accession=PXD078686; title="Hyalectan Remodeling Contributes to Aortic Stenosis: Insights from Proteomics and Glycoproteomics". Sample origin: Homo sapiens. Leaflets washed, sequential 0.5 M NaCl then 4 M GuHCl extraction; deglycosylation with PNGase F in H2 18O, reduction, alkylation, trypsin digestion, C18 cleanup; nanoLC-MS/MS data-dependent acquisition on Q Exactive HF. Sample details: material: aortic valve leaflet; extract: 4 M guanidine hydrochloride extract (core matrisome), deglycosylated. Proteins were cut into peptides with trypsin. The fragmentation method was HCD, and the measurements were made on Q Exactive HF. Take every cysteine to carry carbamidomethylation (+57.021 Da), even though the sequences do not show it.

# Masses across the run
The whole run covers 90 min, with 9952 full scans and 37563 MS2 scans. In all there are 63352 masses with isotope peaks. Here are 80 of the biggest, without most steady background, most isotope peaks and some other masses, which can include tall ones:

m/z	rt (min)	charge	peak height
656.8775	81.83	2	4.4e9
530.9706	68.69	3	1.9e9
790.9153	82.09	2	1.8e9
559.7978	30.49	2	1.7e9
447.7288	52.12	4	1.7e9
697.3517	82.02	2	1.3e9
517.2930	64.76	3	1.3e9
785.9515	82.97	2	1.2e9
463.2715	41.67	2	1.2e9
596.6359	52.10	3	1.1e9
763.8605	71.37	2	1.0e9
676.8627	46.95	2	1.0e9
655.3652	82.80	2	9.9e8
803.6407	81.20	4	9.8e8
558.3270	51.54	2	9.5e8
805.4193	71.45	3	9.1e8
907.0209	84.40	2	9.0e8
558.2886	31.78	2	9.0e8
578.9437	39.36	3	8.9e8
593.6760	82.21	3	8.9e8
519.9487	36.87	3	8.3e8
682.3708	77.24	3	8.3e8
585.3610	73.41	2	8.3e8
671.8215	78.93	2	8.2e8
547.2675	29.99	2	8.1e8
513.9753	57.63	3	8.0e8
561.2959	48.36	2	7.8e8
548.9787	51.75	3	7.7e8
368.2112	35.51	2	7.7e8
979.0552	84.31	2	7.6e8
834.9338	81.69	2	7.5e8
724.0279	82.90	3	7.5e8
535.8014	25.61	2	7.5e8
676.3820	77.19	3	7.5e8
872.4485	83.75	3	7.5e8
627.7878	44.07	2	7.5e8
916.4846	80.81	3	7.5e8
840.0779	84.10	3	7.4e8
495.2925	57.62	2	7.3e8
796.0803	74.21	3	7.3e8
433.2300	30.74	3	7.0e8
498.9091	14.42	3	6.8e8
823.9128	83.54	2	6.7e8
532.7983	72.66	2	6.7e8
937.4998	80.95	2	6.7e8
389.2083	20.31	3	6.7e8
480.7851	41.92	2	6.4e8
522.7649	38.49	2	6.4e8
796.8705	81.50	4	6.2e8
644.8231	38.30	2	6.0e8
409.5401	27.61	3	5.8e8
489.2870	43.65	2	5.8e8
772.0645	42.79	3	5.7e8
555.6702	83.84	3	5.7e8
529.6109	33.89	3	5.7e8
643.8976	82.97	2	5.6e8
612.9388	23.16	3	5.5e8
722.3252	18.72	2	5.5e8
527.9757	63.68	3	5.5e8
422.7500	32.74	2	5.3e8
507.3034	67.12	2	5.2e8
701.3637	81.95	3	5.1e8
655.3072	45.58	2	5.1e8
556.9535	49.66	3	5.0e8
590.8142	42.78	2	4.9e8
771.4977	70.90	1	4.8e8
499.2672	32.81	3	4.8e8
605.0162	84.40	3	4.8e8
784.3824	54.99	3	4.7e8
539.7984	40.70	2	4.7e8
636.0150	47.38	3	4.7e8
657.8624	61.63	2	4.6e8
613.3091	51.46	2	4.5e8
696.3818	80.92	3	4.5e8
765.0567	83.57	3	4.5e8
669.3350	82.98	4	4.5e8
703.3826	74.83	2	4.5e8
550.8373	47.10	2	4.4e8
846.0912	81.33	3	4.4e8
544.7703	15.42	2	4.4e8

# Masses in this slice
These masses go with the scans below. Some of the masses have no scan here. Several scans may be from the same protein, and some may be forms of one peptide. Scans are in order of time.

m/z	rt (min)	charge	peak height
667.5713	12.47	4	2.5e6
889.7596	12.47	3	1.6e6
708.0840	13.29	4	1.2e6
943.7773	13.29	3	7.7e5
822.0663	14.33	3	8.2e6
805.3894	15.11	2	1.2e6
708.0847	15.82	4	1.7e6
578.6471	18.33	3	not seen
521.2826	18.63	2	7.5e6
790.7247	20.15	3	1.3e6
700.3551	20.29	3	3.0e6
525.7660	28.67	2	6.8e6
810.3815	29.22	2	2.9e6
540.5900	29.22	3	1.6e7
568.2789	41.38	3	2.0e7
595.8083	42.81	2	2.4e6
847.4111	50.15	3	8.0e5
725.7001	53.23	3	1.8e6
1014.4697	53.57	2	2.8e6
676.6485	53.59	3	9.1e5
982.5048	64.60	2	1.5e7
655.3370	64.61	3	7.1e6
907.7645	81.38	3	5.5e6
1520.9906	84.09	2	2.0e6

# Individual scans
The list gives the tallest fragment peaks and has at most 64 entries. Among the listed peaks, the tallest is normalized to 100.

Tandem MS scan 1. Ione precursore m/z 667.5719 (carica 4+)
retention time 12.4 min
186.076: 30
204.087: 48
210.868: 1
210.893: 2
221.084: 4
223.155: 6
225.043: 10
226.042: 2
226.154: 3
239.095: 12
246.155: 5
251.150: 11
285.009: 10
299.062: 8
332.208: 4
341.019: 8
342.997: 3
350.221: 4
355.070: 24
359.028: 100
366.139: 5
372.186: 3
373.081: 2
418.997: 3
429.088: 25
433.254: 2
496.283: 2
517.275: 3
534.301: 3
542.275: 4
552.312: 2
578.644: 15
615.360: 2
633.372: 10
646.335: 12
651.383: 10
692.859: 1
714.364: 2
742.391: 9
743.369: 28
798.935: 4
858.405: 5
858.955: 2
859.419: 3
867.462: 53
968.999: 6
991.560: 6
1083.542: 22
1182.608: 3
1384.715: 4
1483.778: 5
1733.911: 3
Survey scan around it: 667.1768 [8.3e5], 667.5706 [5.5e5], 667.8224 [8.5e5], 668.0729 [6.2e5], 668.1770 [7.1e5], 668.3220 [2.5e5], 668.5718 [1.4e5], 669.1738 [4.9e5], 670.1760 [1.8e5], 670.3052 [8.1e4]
Putative IDs:
  HLVTTVPKDPEAAEAR plus O-linked sugar of composition HexNAc3Hex2 (+933.344 Da), site not determined, probability 0.90
Assigned peaks: ox HexNAc-H2O = 186.076 | ox HexNAc = 204.087 | a2 = 223.155 | internal-PK = 226.154 | y2 = 246.155 | b2 = 251.150 | b3-H2O = 332.208 | b3 = 350.221 | ox HexHexNAc = 366.139 | y7^2 = 372.186 | b4-H2O = 433.254 | b9^2 = 496.283 | y5 = 517.275 | b5-H2O = 534.301 | y10^2 = 542.275 | b5 = 552.312 | Y0^3 = 578.644 | b6-H2O = 633.372 | Y1^3 = 646.335 | b6 = 651.383 | y13^2 = 692.859 | y14^2 = 742.391 | y7 = 743.369 | y15^2 = 798.935 | y8 = 858.405 | Y0^2 = 867.462 | Y1^2 = 968.999 | b9 = 991.560 | y10 = 1083.542 | y11 = 1182.608 | y13 = 1384.715 | y14 = 1483.778 | Y0 = 1733.911

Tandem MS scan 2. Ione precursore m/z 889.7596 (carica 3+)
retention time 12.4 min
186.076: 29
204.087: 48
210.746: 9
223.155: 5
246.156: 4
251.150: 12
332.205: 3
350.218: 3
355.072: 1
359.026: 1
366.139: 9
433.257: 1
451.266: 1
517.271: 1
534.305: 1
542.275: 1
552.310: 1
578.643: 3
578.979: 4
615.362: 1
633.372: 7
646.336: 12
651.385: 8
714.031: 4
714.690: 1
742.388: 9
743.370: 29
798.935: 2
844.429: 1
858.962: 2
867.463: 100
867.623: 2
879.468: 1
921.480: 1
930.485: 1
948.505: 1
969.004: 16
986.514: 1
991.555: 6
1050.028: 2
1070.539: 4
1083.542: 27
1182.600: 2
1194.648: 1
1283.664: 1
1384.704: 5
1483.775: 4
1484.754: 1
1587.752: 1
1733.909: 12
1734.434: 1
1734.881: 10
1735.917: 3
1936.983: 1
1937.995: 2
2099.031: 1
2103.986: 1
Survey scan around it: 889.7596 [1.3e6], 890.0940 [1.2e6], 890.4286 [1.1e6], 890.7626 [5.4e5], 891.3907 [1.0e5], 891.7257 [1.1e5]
Putative IDs:
  HLVTTVPKDPEAAEAR with O-linked sugar of composition HexNAc3Hex2 (+933.344 Da) (unlocalised), probability 0.90
Assigned peaks: ox HexNAc-H2O = 186.076 | ox HexNAc = 204.087 | a2 = 223.155 | y2 = 246.156 | b2 = 251.150 | b3-H2O = 332.205 | b3 = 350.218 | ox HexHexNAc = 366.139 | b4-H2O = 433.257 | b4 = 451.266 | y5 = 517.271 | b5-H2O = 534.305 | y10^2 = 542.275 | b5 = 552.310 | Y0^3 = 578.643 | Y0^3 13C = 578.979 | b6-H2O = 633.372 | Y1^3 = 646.336 | b6 = 651.385 | y14^2 = 742.388 | y7 = 743.370 | y15^2 = 798.935 | Y0^2 = 867.463 | Y1^2 = 969.004 | b9 = 991.555 | y10 = 1083.542 | y11 = 1182.600 | y12 = 1283.664 | y13 = 1384.704 | y14 = 1483.775 | Y0 = 1733.909 | Y1 = 1936.983 | Y1 13C = 1937.995

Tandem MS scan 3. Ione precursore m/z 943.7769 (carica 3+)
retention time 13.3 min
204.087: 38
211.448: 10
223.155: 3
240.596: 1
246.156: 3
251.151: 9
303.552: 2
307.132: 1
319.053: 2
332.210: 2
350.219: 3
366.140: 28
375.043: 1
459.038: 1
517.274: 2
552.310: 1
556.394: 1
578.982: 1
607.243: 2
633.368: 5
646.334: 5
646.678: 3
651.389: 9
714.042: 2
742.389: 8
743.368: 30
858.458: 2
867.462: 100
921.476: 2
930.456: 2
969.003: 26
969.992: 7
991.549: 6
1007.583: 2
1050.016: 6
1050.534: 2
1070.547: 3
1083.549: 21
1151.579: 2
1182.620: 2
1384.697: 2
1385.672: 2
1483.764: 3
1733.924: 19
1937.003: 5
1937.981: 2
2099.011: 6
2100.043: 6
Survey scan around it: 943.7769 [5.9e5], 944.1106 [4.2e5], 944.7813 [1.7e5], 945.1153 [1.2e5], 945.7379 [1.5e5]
Putative IDs:
  HLVTTVPKDPEAAEAR with O-linked sugar of composition HexNAc3Hex3 (+1095.397 Da); the site is not settled, probability 0.90
Assigned peaks: ox HexNAc = 204.087 | a2 = 223.155 | y2 = 246.156 | b2 = 251.151 | b3-H2O = 332.210 | b3 = 350.219 | ox HexHexNAc = 366.140 | y5 = 517.274 | b5 = 552.310 | b6-H2O = 633.368 | Y1^3 = 646.334 | b6 = 651.389 | y14^2 = 742.389 | y7 = 743.368 | Y0^2 = 867.462 | Y1^2 = 969.003 | b9 = 991.549 | y10 = 1083.549 | y11 = 1182.620 | y13 = 1384.697 | y14 = 1483.764 | Y0 = 1733.924 | Y1 = 1937.003

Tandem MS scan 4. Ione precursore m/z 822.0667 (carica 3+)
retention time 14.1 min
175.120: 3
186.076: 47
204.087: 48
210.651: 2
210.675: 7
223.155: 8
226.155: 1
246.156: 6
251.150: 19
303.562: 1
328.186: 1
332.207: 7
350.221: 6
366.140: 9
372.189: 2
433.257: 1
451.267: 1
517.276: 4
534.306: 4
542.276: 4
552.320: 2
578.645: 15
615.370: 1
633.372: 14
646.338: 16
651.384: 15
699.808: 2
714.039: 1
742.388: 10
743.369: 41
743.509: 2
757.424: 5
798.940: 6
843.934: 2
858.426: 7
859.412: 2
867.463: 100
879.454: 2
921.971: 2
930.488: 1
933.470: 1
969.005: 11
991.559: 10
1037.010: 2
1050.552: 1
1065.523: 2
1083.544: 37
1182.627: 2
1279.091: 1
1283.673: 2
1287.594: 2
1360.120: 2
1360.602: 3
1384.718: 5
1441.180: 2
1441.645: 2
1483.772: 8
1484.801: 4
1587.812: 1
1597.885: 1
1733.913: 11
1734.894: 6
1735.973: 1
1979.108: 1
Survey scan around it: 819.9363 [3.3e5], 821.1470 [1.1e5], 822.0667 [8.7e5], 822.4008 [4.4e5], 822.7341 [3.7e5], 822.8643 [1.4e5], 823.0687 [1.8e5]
Putative IDs:
  HLVTTVPKDPEAAEAR + O-linked sugar of composition HexNAc2Hex2 (+730.264 Da) (site open), probability 0.90
Assigned peaks: y1 = 175.120 | ox HexNAc-H2O = 186.076 | ox HexNAc = 204.087 | a2 = 223.155 | internal-PK = 226.155 | y2 = 246.156 | b2 = 251.150 | b3-H2O = 332.207 | b3 = 350.221 | ox HexHexNAc = 366.140 | y7^2 = 372.189 | b4-H2O = 433.257 | b4 = 451.267 | y5 = 517.276 | b5-H2O = 534.306 | y10^2 = 542.276 | b5 = 552.320 | Y0^3 = 578.645 | b6-H2O = 633.372 | Y1^3 = 646.338 | b6 = 651.384 | y14^2 = 742.388 | y7 = 743.369 | y15^2 = 798.940 | Y0^2 = 867.463 | Y1^2 = 969.005 | b9 = 991.559 | y10-H2O = 1065.523 | y10 = 1083.544 | y11 = 1182.627 | y12 = 1283.673 | y13 = 1384.718 | y14 = 1483.772 | Y0 = 1733.913

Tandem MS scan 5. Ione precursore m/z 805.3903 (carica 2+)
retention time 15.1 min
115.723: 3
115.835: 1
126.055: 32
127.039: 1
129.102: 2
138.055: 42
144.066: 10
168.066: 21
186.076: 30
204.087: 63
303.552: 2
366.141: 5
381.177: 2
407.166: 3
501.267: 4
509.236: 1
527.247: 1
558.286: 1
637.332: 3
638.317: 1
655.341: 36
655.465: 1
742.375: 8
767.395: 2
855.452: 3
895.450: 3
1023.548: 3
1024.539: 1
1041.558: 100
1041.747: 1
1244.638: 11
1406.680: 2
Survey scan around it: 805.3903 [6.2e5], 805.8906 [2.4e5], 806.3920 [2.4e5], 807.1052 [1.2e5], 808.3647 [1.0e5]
Putative IDs:
  VSLSPGPEQK with O-linked sugar of composition HexNAc2Hex1 (+568.212 Da) (unlocalised), probability 0.90
Assigned peaks: y1-H2O = 129.102 | ox HexNAc fragment = 138.055 | ox HexNAc fragment = 144.066 | ox HexNAc-2H2O = 168.066 | ox HexNAc-H2O = 186.076 | ox HexNAc = 204.087 | ox HexHexNAc = 366.141 | internal-PGPE = 381.177 | y4 = 501.267 | internal-PGPEQ = 509.236 | y5 = 558.286 | y6-H2O = 637.332 | y6-NH3 = 638.317 | y6 = 655.341 | y7 = 742.375 | b8 = 767.395 | y8 = 855.452 | b9 = 895.450 | Y0 = 1041.558 | Y1 = 1244.638

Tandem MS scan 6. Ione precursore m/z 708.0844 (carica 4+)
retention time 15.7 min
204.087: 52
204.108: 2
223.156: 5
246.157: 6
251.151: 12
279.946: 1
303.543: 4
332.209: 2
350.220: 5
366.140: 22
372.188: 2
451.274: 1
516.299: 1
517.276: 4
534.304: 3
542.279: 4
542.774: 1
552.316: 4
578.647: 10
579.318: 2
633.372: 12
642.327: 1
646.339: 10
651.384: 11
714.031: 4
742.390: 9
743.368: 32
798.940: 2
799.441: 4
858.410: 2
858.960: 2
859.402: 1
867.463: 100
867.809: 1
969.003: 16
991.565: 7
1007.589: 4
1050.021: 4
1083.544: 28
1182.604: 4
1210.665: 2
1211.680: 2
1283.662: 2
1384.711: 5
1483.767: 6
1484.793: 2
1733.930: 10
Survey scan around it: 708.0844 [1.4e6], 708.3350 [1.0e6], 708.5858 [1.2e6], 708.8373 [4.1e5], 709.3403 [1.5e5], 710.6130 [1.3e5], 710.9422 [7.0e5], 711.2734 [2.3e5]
Putative IDs:
  HLVTTVPKDPEAAEAR and O-linked sugar of composition HexNAc3Hex3 (+1095.397 Da), position not fixed by the fragments, probability 0.90
Assigned peaks: ox HexNAc = 204.087 | a2 = 223.156 | y2 = 246.157 | b2 = 251.151 | b3-H2O = 332.209 | b3 = 350.220 | ox HexHexNAc = 366.140 | y7^2 = 372.188 | b4 = 451.274 | y5 = 517.276 | b5-H2O = 534.304 | y10^2 = 542.279 | b5 = 552.316 | Y0^3 = 578.647 | b6-H2O = 633.372 | y12^2 = 642.327 | Y1^3 = 646.339 | b6 = 651.384 | y14^2 = 742.390 | y7 = 743.368 | y15^2 = 798.940 | y8 = 858.410 | Y0^2 = 867.463 | Y1^2 = 969.003 | b9 = 991.565 | y10 = 1083.544 | y11 = 1182.604 | y12 = 1283.662 | y13 = 1384.711 | y14 = 1483.767 | Y0 = 1733.930

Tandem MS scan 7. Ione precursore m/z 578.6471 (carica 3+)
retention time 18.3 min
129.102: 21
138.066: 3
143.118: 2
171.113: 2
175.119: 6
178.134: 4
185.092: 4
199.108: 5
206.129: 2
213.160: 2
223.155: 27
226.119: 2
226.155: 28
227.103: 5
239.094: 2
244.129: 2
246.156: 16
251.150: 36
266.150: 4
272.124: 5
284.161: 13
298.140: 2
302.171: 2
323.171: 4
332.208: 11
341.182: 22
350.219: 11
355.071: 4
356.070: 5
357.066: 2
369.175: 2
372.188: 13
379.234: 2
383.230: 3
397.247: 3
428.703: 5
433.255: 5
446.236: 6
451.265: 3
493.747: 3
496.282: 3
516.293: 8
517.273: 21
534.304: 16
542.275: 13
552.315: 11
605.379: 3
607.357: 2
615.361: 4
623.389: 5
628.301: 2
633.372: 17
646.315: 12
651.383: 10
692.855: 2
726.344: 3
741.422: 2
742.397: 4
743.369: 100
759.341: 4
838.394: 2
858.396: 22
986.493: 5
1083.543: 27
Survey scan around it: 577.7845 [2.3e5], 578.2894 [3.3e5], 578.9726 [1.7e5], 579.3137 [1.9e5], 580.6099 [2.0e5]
Putative IDs:
  HLVTTVPKDPEAAEAR, probability 0.99
Assigned peaks: y1 = 175.119 | internal-PE-CO = 199.108 | internal-LV = 213.160 | a2 = 223.155 | internal-PK = 226.155 | internal-PE = 227.103 | internal-KD = 244.129 | y2 = 246.156 | b2 = 251.150 | internal-EAA = 272.124 | internal-VTT-H2O = 284.161 | internal-PEA = 298.140 | internal-VTT = 302.171 | b3-H2O = 332.208 | internal-PKD = 341.182 | b3 = 350.219 | internal-PEAA = 369.175 | y7^2 = 372.188 | b4-H2O = 433.255 | y4 = 446.236 | b4 = 451.265 | y9^2 = 493.747 | b9^2 = 496.282 | y5 = 517.273 | b5-H2O = 534.304 | y10^2 = 542.275 | b5 = 552.315 | a6 = 623.389 | y6-H2O = 628.301 | b6-H2O = 633.372 | y6 = 646.315 | b6 = 651.383 | y13^2 = 692.855 | y7-NH3 = 726.344 | y14^2 = 742.397 | y7 = 743.369 | y8 = 858.396 | y9 = 986.493 | y10 = 1083.543

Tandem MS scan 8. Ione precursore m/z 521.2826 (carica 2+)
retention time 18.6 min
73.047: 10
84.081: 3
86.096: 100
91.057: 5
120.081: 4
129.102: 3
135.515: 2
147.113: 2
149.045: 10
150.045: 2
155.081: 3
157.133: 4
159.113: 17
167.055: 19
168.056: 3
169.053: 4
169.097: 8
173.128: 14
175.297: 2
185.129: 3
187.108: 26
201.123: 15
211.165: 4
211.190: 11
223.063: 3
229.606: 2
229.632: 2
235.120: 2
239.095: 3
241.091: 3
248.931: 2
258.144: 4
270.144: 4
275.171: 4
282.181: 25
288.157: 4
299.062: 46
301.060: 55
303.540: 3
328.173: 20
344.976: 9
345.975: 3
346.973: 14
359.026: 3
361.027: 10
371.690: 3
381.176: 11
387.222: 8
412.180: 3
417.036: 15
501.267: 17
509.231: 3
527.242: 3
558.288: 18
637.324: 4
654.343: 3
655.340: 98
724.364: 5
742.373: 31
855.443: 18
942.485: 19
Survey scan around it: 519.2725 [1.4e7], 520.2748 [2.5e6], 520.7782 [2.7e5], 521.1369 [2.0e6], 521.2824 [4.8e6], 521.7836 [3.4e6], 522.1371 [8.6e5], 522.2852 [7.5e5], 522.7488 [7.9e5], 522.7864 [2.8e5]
Putative IDs:
  VSLSPGPEQK, probability 0.99
Assigned peaks: immonium K-NH3 = 84.081 | immonium L/I = 86.096 | y1-H2O = 129.102 | y1 = 147.113 | internal-PG = 155.081 | a2 = 159.113 | b2-H2O = 169.097 | internal-SL-CO = 173.128 | b2 = 187.108 | internal-SL = 201.123 | y2-NH3 = 258.144 | internal-SLS-H2O = 270.144 | y2 = 275.171 | b3-H2O = 282.181 | internal-SLS = 288.157 | y6^2 = 328.173 | y7^2 = 371.690 | internal-PGPE = 381.176 | b4 = 387.222 | internal-GPEQ = 412.180 | y4 = 501.267 | y5 = 558.288 | y6-H2O = 637.324 | y6 = 655.340 | y7-H2O = 724.364 | y7 = 742.373 | y9 = 942.485

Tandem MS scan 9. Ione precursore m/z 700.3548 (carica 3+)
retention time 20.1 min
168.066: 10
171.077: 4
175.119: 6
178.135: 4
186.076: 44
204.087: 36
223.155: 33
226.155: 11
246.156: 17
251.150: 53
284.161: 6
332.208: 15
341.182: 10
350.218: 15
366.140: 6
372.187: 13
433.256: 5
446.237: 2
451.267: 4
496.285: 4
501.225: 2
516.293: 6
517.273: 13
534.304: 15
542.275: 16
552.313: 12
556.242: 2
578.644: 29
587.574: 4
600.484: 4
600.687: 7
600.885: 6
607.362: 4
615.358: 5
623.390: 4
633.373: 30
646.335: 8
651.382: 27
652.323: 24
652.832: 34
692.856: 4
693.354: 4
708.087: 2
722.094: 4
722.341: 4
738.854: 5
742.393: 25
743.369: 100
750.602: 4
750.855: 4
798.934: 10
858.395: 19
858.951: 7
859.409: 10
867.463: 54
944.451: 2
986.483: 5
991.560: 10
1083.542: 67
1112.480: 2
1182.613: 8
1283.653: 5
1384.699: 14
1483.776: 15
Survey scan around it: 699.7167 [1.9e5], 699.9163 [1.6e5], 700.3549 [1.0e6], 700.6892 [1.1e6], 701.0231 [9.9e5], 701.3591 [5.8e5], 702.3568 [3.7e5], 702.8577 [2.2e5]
Putative IDs:
  HLVTTVPKDPEAAEAR and O-linked sugar of composition HexNAc1Hex1 (+365.132 Da), position not fixed by the fragments, probability 0.90
Assigned peaks: ox HexNAc-2H2O = 168.066 | y1 = 175.119 | ox HexNAc-H2O = 186.076 | ox HexNAc = 204.087 | a2 = 223.155 | internal-PK = 226.155 | y2 = 246.156 | b2 = 251.150 | b3-H2O = 332.208 | internal-PKD = 341.182 | b3 = 350.218 | ox HexHexNAc = 366.140 | y7^2 = 372.187 | b4-H2O = 433.256 | y4 = 446.237 | b4 = 451.267 | b9^2 = 496.285 | y5 = 517.273 | b5-H2O = 534.304 | y10^2 = 542.275 | b5 = 552.313 | Y0^3 = 578.644 | a6 = 623.390 | b6-H2O = 633.373 | Y1^3 = 646.335 | b6 = 651.382 | y13^2 = 692.856 | y13^2 13C = 693.354 | y14^2 = 742.393 | y7 = 743.369 | y15^2 = 798.934 | y8 = 858.395 | Y0^2 = 867.463 | y9 = 986.483 | b9 = 991.560 | y10 = 1083.542 | y11 = 1182.613 | y12 = 1283.653 | y13 = 1384.699 | y14 = 1483.776

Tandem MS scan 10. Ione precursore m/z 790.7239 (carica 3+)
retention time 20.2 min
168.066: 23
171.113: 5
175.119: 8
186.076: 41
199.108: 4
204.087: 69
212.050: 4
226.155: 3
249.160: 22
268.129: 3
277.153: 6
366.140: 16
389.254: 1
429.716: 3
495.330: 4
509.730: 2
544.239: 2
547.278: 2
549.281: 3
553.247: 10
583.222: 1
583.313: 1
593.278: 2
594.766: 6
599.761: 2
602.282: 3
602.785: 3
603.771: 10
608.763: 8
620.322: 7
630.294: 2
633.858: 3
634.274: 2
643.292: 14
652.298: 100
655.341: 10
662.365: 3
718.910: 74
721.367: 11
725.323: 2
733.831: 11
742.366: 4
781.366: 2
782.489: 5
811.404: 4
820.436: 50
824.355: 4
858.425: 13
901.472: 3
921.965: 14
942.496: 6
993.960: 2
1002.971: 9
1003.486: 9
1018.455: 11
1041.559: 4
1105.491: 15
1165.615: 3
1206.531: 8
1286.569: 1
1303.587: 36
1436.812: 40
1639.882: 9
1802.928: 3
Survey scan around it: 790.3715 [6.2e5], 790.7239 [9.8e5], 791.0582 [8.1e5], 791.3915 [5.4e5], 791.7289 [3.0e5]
Putative IDs:
  IGPKVSLSPGPEQK with O-linked sugar of composition HexNAc3Hex2 (+933.344 Da); the site is not settled, probability 0.90
Assigned peaks: ox HexNAc-2H2O = 168.066 | b2 = 171.113 | ox HexNAc-H2O = 186.076 | ox HexNAc = 204.087 | internal-PK = 226.155 | ox HexHexNAc = 366.140 | b5 = 495.330 | y12^2 = 633.858 | y6 = 655.341 | y13^2 = 662.365 | Y0^2 = 718.910 | y7 = 742.366 | b8 = 782.489 | y9 = 942.496 | y10 = 1041.559 | Y0 = 1436.812 | Y1 = 1639.882

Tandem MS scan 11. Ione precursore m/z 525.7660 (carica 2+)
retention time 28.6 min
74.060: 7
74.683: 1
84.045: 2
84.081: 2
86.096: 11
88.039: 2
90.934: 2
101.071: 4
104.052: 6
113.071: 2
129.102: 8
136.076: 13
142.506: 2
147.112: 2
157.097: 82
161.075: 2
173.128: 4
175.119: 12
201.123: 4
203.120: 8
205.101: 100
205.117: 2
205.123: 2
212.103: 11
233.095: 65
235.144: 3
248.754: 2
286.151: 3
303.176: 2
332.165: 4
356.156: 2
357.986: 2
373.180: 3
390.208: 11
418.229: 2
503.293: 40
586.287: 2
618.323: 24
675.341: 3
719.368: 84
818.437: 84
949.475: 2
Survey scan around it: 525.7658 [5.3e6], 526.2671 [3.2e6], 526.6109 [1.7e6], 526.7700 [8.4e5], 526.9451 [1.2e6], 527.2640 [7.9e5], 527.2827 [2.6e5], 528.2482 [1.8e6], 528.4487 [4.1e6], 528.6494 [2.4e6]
Putative IDs:
  TMVTDLSQR, probability 0.99
Assigned peaks: a1 = 74.060 | immonium Q-NH3 = 84.045 | immonium L/I = 86.096 | immonium D = 88.039 | immonium Q = 101.071 | immonium M = 104.052 | internal-VT-CO = 173.128 | y1 = 175.119 | internal-VT = 201.123 | a2 = 205.101 | b2 = 233.095 | y2-NH3 = 286.151 | y2 = 303.176 | b3 = 332.165 | y3-NH3 = 373.180 | y3 = 390.208 | y4 = 503.293 | y5 = 618.323 | y6 = 719.368 | y7 = 818.437 | y8 = 949.475

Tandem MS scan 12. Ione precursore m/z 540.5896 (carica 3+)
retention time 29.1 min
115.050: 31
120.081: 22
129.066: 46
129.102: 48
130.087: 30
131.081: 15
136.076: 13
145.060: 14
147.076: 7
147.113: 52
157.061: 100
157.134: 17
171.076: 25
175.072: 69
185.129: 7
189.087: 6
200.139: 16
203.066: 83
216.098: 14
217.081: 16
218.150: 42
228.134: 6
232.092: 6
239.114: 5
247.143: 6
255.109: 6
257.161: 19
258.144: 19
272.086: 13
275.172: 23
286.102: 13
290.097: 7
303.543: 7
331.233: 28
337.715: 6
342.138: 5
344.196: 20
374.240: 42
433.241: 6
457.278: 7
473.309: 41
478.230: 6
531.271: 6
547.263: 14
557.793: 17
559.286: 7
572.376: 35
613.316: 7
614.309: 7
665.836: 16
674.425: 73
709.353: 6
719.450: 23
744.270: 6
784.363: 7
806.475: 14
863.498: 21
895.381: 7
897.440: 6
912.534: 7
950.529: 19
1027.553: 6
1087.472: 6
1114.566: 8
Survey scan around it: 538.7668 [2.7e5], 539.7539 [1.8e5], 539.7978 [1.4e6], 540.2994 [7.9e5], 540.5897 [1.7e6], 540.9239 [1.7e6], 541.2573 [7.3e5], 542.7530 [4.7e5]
Putative IDs:
  SDSSESDTHPFVIAK, probability 0.99
Assigned peaks: immonium F = 120.081 | y1-H2O = 129.102 | y1-NH3 = 130.087 | y1 = 147.113 | a2 = 175.072 | y2-H2O = 200.139 | b2 = 203.066 | y2 = 218.150 | b3-H2O = 272.086 | b3 = 290.097 | y3 = 331.233 | y6^2 = 337.715 | internal-PFV = 344.196 | internal-PFVI = 457.278 | y10^2 = 557.793 | y11-H2O^2 = 613.316 | y12^2 = 665.836 | y6 = 674.425 | y13^2 = 709.353 | y8 = 912.534 | y9 = 1027.553

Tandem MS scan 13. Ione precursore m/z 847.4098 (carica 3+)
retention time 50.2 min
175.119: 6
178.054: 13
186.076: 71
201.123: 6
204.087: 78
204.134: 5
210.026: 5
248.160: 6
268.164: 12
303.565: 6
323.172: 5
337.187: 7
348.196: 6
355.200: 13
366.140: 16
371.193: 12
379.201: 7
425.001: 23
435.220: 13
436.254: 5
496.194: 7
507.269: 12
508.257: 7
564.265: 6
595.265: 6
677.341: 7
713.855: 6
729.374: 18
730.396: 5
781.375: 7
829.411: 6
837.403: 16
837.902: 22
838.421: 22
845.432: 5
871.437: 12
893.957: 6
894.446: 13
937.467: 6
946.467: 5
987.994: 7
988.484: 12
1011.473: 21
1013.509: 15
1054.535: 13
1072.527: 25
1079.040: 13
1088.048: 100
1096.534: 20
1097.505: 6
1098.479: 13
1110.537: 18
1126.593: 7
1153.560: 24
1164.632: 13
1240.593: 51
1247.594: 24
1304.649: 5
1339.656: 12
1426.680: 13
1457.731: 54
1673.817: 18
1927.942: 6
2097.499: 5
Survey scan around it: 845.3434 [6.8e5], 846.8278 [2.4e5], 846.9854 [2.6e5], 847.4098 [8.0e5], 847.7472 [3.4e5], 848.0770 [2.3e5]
Putative IDs:
  LSTSLSEPIHVTESSVEMTK and O-linked sugar of composition HexNAc1Hex1 (+365.132 Da), position not fixed by the fragments, probability 0.90
Assigned peaks: ox HexNAc-H2O = 186.076 | b2 = 201.123 | ox HexNAc = 204.087 | y2 = 248.160 | ox HexHexNAc = 366.140 | b4-H2O = 371.193 | y3 = 379.201 | y13^2 = 729.374 | y7 = 781.375 | y15^2 = 837.403 | y15^2 13C = 837.902 | y16^2 = 893.957 | y17^2 = 937.467 | y18^2 = 987.994 | y9 = 1011.473 | Y0^2 = 1088.048 | y10 = 1110.537 | b11 = 1164.632 | y11 = 1247.594 | y13 = 1457.731 | y15 = 1673.817 | b18 = 1927.942

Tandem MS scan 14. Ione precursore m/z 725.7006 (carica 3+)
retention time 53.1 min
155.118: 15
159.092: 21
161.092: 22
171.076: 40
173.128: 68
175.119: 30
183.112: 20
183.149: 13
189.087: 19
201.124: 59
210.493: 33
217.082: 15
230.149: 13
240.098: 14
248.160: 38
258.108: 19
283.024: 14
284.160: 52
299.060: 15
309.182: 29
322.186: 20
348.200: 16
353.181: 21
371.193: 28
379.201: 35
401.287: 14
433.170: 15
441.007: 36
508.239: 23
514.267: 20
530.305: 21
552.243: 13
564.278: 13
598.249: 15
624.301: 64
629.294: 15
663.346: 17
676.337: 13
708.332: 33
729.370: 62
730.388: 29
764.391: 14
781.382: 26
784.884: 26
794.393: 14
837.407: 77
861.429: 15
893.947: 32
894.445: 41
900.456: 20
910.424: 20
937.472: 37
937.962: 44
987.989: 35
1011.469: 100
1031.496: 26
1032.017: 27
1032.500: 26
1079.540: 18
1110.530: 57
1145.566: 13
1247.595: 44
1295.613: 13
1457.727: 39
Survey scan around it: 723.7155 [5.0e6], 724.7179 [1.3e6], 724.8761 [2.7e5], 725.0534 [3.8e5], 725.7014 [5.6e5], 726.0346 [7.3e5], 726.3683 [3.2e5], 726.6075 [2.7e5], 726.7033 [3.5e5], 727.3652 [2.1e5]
Putative IDs:
  LSTSLSEPIHVTESSVEMTK, probability 0.99
Assigned peaks: internal-ST-CO = 161.092 | internal-ST-H2O = 171.076 | a2 = 173.128 | b2-H2O = 183.112 | internal-ST = 189.087 | b2 = 201.124 | internal-SE = 217.082 | y2-H2O = 230.149 | y2 = 248.160 | b3-H2O = 284.160 | internal-PIH = 348.200 | b4-H2O = 371.193 | y3 = 379.201 | y4 = 508.239 | y11^2 = 624.301 | y6-H2O = 676.337 | y13^2 = 729.370 | y7 = 781.382 | b15^2 = 784.884 | y15^2 = 837.407 | y16^2 = 893.947 | y16^2 13C = 894.445 | y8 = 910.424 | y17^2 = 937.472 | y18^2 = 987.989 | y9 = 1011.469 | y19^2 = 1031.496 | y10 = 1110.530 | y11 = 1247.595 | y13 = 1457.727

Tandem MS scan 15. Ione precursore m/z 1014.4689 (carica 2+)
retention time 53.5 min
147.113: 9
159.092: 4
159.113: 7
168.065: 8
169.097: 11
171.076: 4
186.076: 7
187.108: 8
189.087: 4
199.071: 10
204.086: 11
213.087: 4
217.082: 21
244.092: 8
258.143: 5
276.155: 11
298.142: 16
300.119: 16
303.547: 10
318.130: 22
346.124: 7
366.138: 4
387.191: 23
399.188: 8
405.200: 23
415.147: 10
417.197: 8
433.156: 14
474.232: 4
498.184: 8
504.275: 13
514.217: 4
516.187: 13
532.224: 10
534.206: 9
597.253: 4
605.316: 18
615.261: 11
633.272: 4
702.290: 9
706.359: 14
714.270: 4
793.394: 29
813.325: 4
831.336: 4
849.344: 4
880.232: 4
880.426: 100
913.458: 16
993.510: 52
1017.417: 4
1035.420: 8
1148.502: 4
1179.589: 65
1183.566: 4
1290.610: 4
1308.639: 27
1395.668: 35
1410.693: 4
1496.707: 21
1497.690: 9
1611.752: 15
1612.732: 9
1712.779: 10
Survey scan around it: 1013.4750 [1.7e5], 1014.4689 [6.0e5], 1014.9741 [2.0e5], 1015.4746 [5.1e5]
Putative IDs:
  VSETDTSEWISSTTVEEK, probability 0.99
Assigned peaks: y1 = 147.113 | immonium W = 159.092 | a2 = 159.113 | b2-H2O = 169.097 | internal-TS-H2O = 171.076 | b2 = 187.108 | internal-TS = 189.087 | internal-SE-H2O = 199.071 | internal-SE = 217.082 | y2-H2O = 258.143 | y2 = 276.155 | b3-H2O = 298.142 | internal-SET-H2O = 300.119 | internal-SET = 318.130 | internal-ETD = 346.124 | y3-H2O = 387.191 | b4-H2O = 399.188 | y3 = 405.200 | b4 = 417.197 | internal-SETD = 433.156 | internal-WISS = 474.232 | y4 = 504.275 | b5-H2O = 514.217 | b5 = 532.224 | y5 = 605.316 | b6-H2O = 615.261 | b6 = 633.272 | b7-H2O = 702.290 | y6 = 706.359 | y7 = 793.394 | b8-H2O = 831.336 | b8 = 849.344 | y8 = 880.426 | y9 = 993.510 | b9-H2O = 1017.417 | b9 = 1035.420 | b10 = 1148.502 | y10 = 1179.589 | y11-H2O = 1290.610 | y11 = 1308.639 | y12 = 1395.668 | y13 = 1496.707 | y14 = 1611.752 | y15 = 1712.779

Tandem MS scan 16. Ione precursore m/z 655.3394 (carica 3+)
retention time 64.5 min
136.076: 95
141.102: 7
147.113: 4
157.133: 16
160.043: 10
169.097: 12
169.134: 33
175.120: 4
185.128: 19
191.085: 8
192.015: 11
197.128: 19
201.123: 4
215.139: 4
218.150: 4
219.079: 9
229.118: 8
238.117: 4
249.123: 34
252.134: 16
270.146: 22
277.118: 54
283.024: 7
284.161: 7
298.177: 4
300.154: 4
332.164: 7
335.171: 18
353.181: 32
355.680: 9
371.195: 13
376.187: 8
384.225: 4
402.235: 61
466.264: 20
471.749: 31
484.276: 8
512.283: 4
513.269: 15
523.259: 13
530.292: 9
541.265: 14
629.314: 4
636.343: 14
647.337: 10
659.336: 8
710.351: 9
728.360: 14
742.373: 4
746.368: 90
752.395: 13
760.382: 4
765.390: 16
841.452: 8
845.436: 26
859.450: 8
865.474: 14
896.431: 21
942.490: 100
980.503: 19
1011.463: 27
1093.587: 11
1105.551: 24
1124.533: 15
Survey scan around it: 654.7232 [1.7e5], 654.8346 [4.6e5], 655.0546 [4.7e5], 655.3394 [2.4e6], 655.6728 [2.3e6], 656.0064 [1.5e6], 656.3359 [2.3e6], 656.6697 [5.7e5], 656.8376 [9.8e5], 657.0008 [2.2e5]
Putative IDs:
  FEVPATTIYPVSEQPSAK, probability 0.99
Assigned peaks: immonium Y = 136.076 | internal-PA-CO = 141.102 | y1 = 147.113 | internal-PA = 169.097 | internal-VP-CO = 169.134 | internal-VP = 197.128 | y2-NH3 = 201.123 | internal-TI = 215.139 | y2 = 218.150 | internal-EV = 229.118 | a2 = 249.123 | internal-PAT-H2O = 252.134 | internal-PAT = 270.146 | b2 = 277.118 | internal-PVS = 284.161 | internal-PATT = 371.195 | b3 = 376.187 | y4-H2O = 384.225 | y4 = 402.235 | y9^2 = 471.749 | internal-PATTI = 484.276 | y5-H2O = 512.283 | y5-NH3 = 513.269 | y5 = 530.292 | internal-PVSEQ = 541.265 | internal-PATTIY = 647.337 | y6 = 659.336 | b7-H2O = 728.360 | b7 = 746.368 | b8-H2O = 841.452 | y8 = 845.436 | b8 = 859.450 | y9 = 942.490 | y10 = 1105.551

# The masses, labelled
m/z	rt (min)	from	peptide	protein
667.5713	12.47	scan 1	HLVTTVPKDPEAAEAR + O-linked sugar of composition HexNAc3Hex2 (+933.344 Da) (site open)	VCAN
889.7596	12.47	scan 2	HLVTTVPKDPEAAEAR with O-linked sugar of composition HexNAc3Hex2 (+933.344 Da) (unlocalised)	VCAN
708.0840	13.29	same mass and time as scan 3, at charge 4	HLVTTVPKDPEAAEAR plus O-linked sugar of composition HexNAc3Hex3 (+1095.397 Da), site not determined	VCAN
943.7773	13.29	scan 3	HLVTTVPKDPEAAEAR + O-linked sugar of composition HexNAc3Hex3 (+1095.397 Da) (site open)	VCAN
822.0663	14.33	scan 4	HLVTTVPKDPEAAEAR, carrying O-linked sugar of composition HexNAc2Hex2 (+730.264 Da) at an undetermined site	VCAN
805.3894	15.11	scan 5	VSLSPGPEQK with O-linked sugar of composition HexNAc2Hex1 (+568.212 Da) (unlocalised)	VCAN
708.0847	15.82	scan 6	HLVTTVPKDPEAAEAR plus O-linked sugar of composition HexNAc3Hex3 (+1095.397 Da), site not determined	VCAN
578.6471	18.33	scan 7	HLVTTVPKDPEAAEAR	VCAN
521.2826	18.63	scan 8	VSLSPGPEQK	VCAN
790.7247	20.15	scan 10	IGPKVSLSPGPEQK with O-linked sugar of composition HexNAc3Hex2 (+933.344 Da); the site is not settled	VCAN
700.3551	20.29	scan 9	HLVTTVPKDPEAAEAR with O-linked sugar of composition HexNAc1Hex1 (+365.132 Da) (unlocalised)	VCAN
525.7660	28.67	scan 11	TMVTDLSQR	VCAN
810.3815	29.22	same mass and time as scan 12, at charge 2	SDSSESDTHPFVIAK	VCAN
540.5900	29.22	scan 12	SDSSESDTHPFVIAK	VCAN
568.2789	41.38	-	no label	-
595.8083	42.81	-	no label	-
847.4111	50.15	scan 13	LSTSLSEPIHVTESSVEMTK and O-linked sugar of composition HexNAc1Hex1 (+365.132 Da), position not fixed by the fragments	VCAN
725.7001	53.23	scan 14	LSTSLSEPIHVTESSVEMTK	VCAN
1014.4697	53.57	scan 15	VSETDTSEWISSTTVEEK	VCAN
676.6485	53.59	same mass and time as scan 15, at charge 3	VSETDTSEWISSTTVEEK	VCAN
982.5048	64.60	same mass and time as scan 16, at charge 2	FEVPATTIYPVSEQPSAK	VCAN
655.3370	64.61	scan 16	FEVPATTIYPVSEQPSAK	VCAN
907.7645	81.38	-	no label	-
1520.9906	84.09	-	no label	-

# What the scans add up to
- Scans 1, 2, 3, 4, 5, 6, 7, 8, 9, 10, 11, 12, 13, 14, 15 and 16: 8 peptides of Versican core protein (VCAN, P13611). These scans cover residues 726-745, 1126-1139, 1415-1430, 1444-1458, 1654-1662, 1682-1699 and 1706-1723 of its 3396 residues.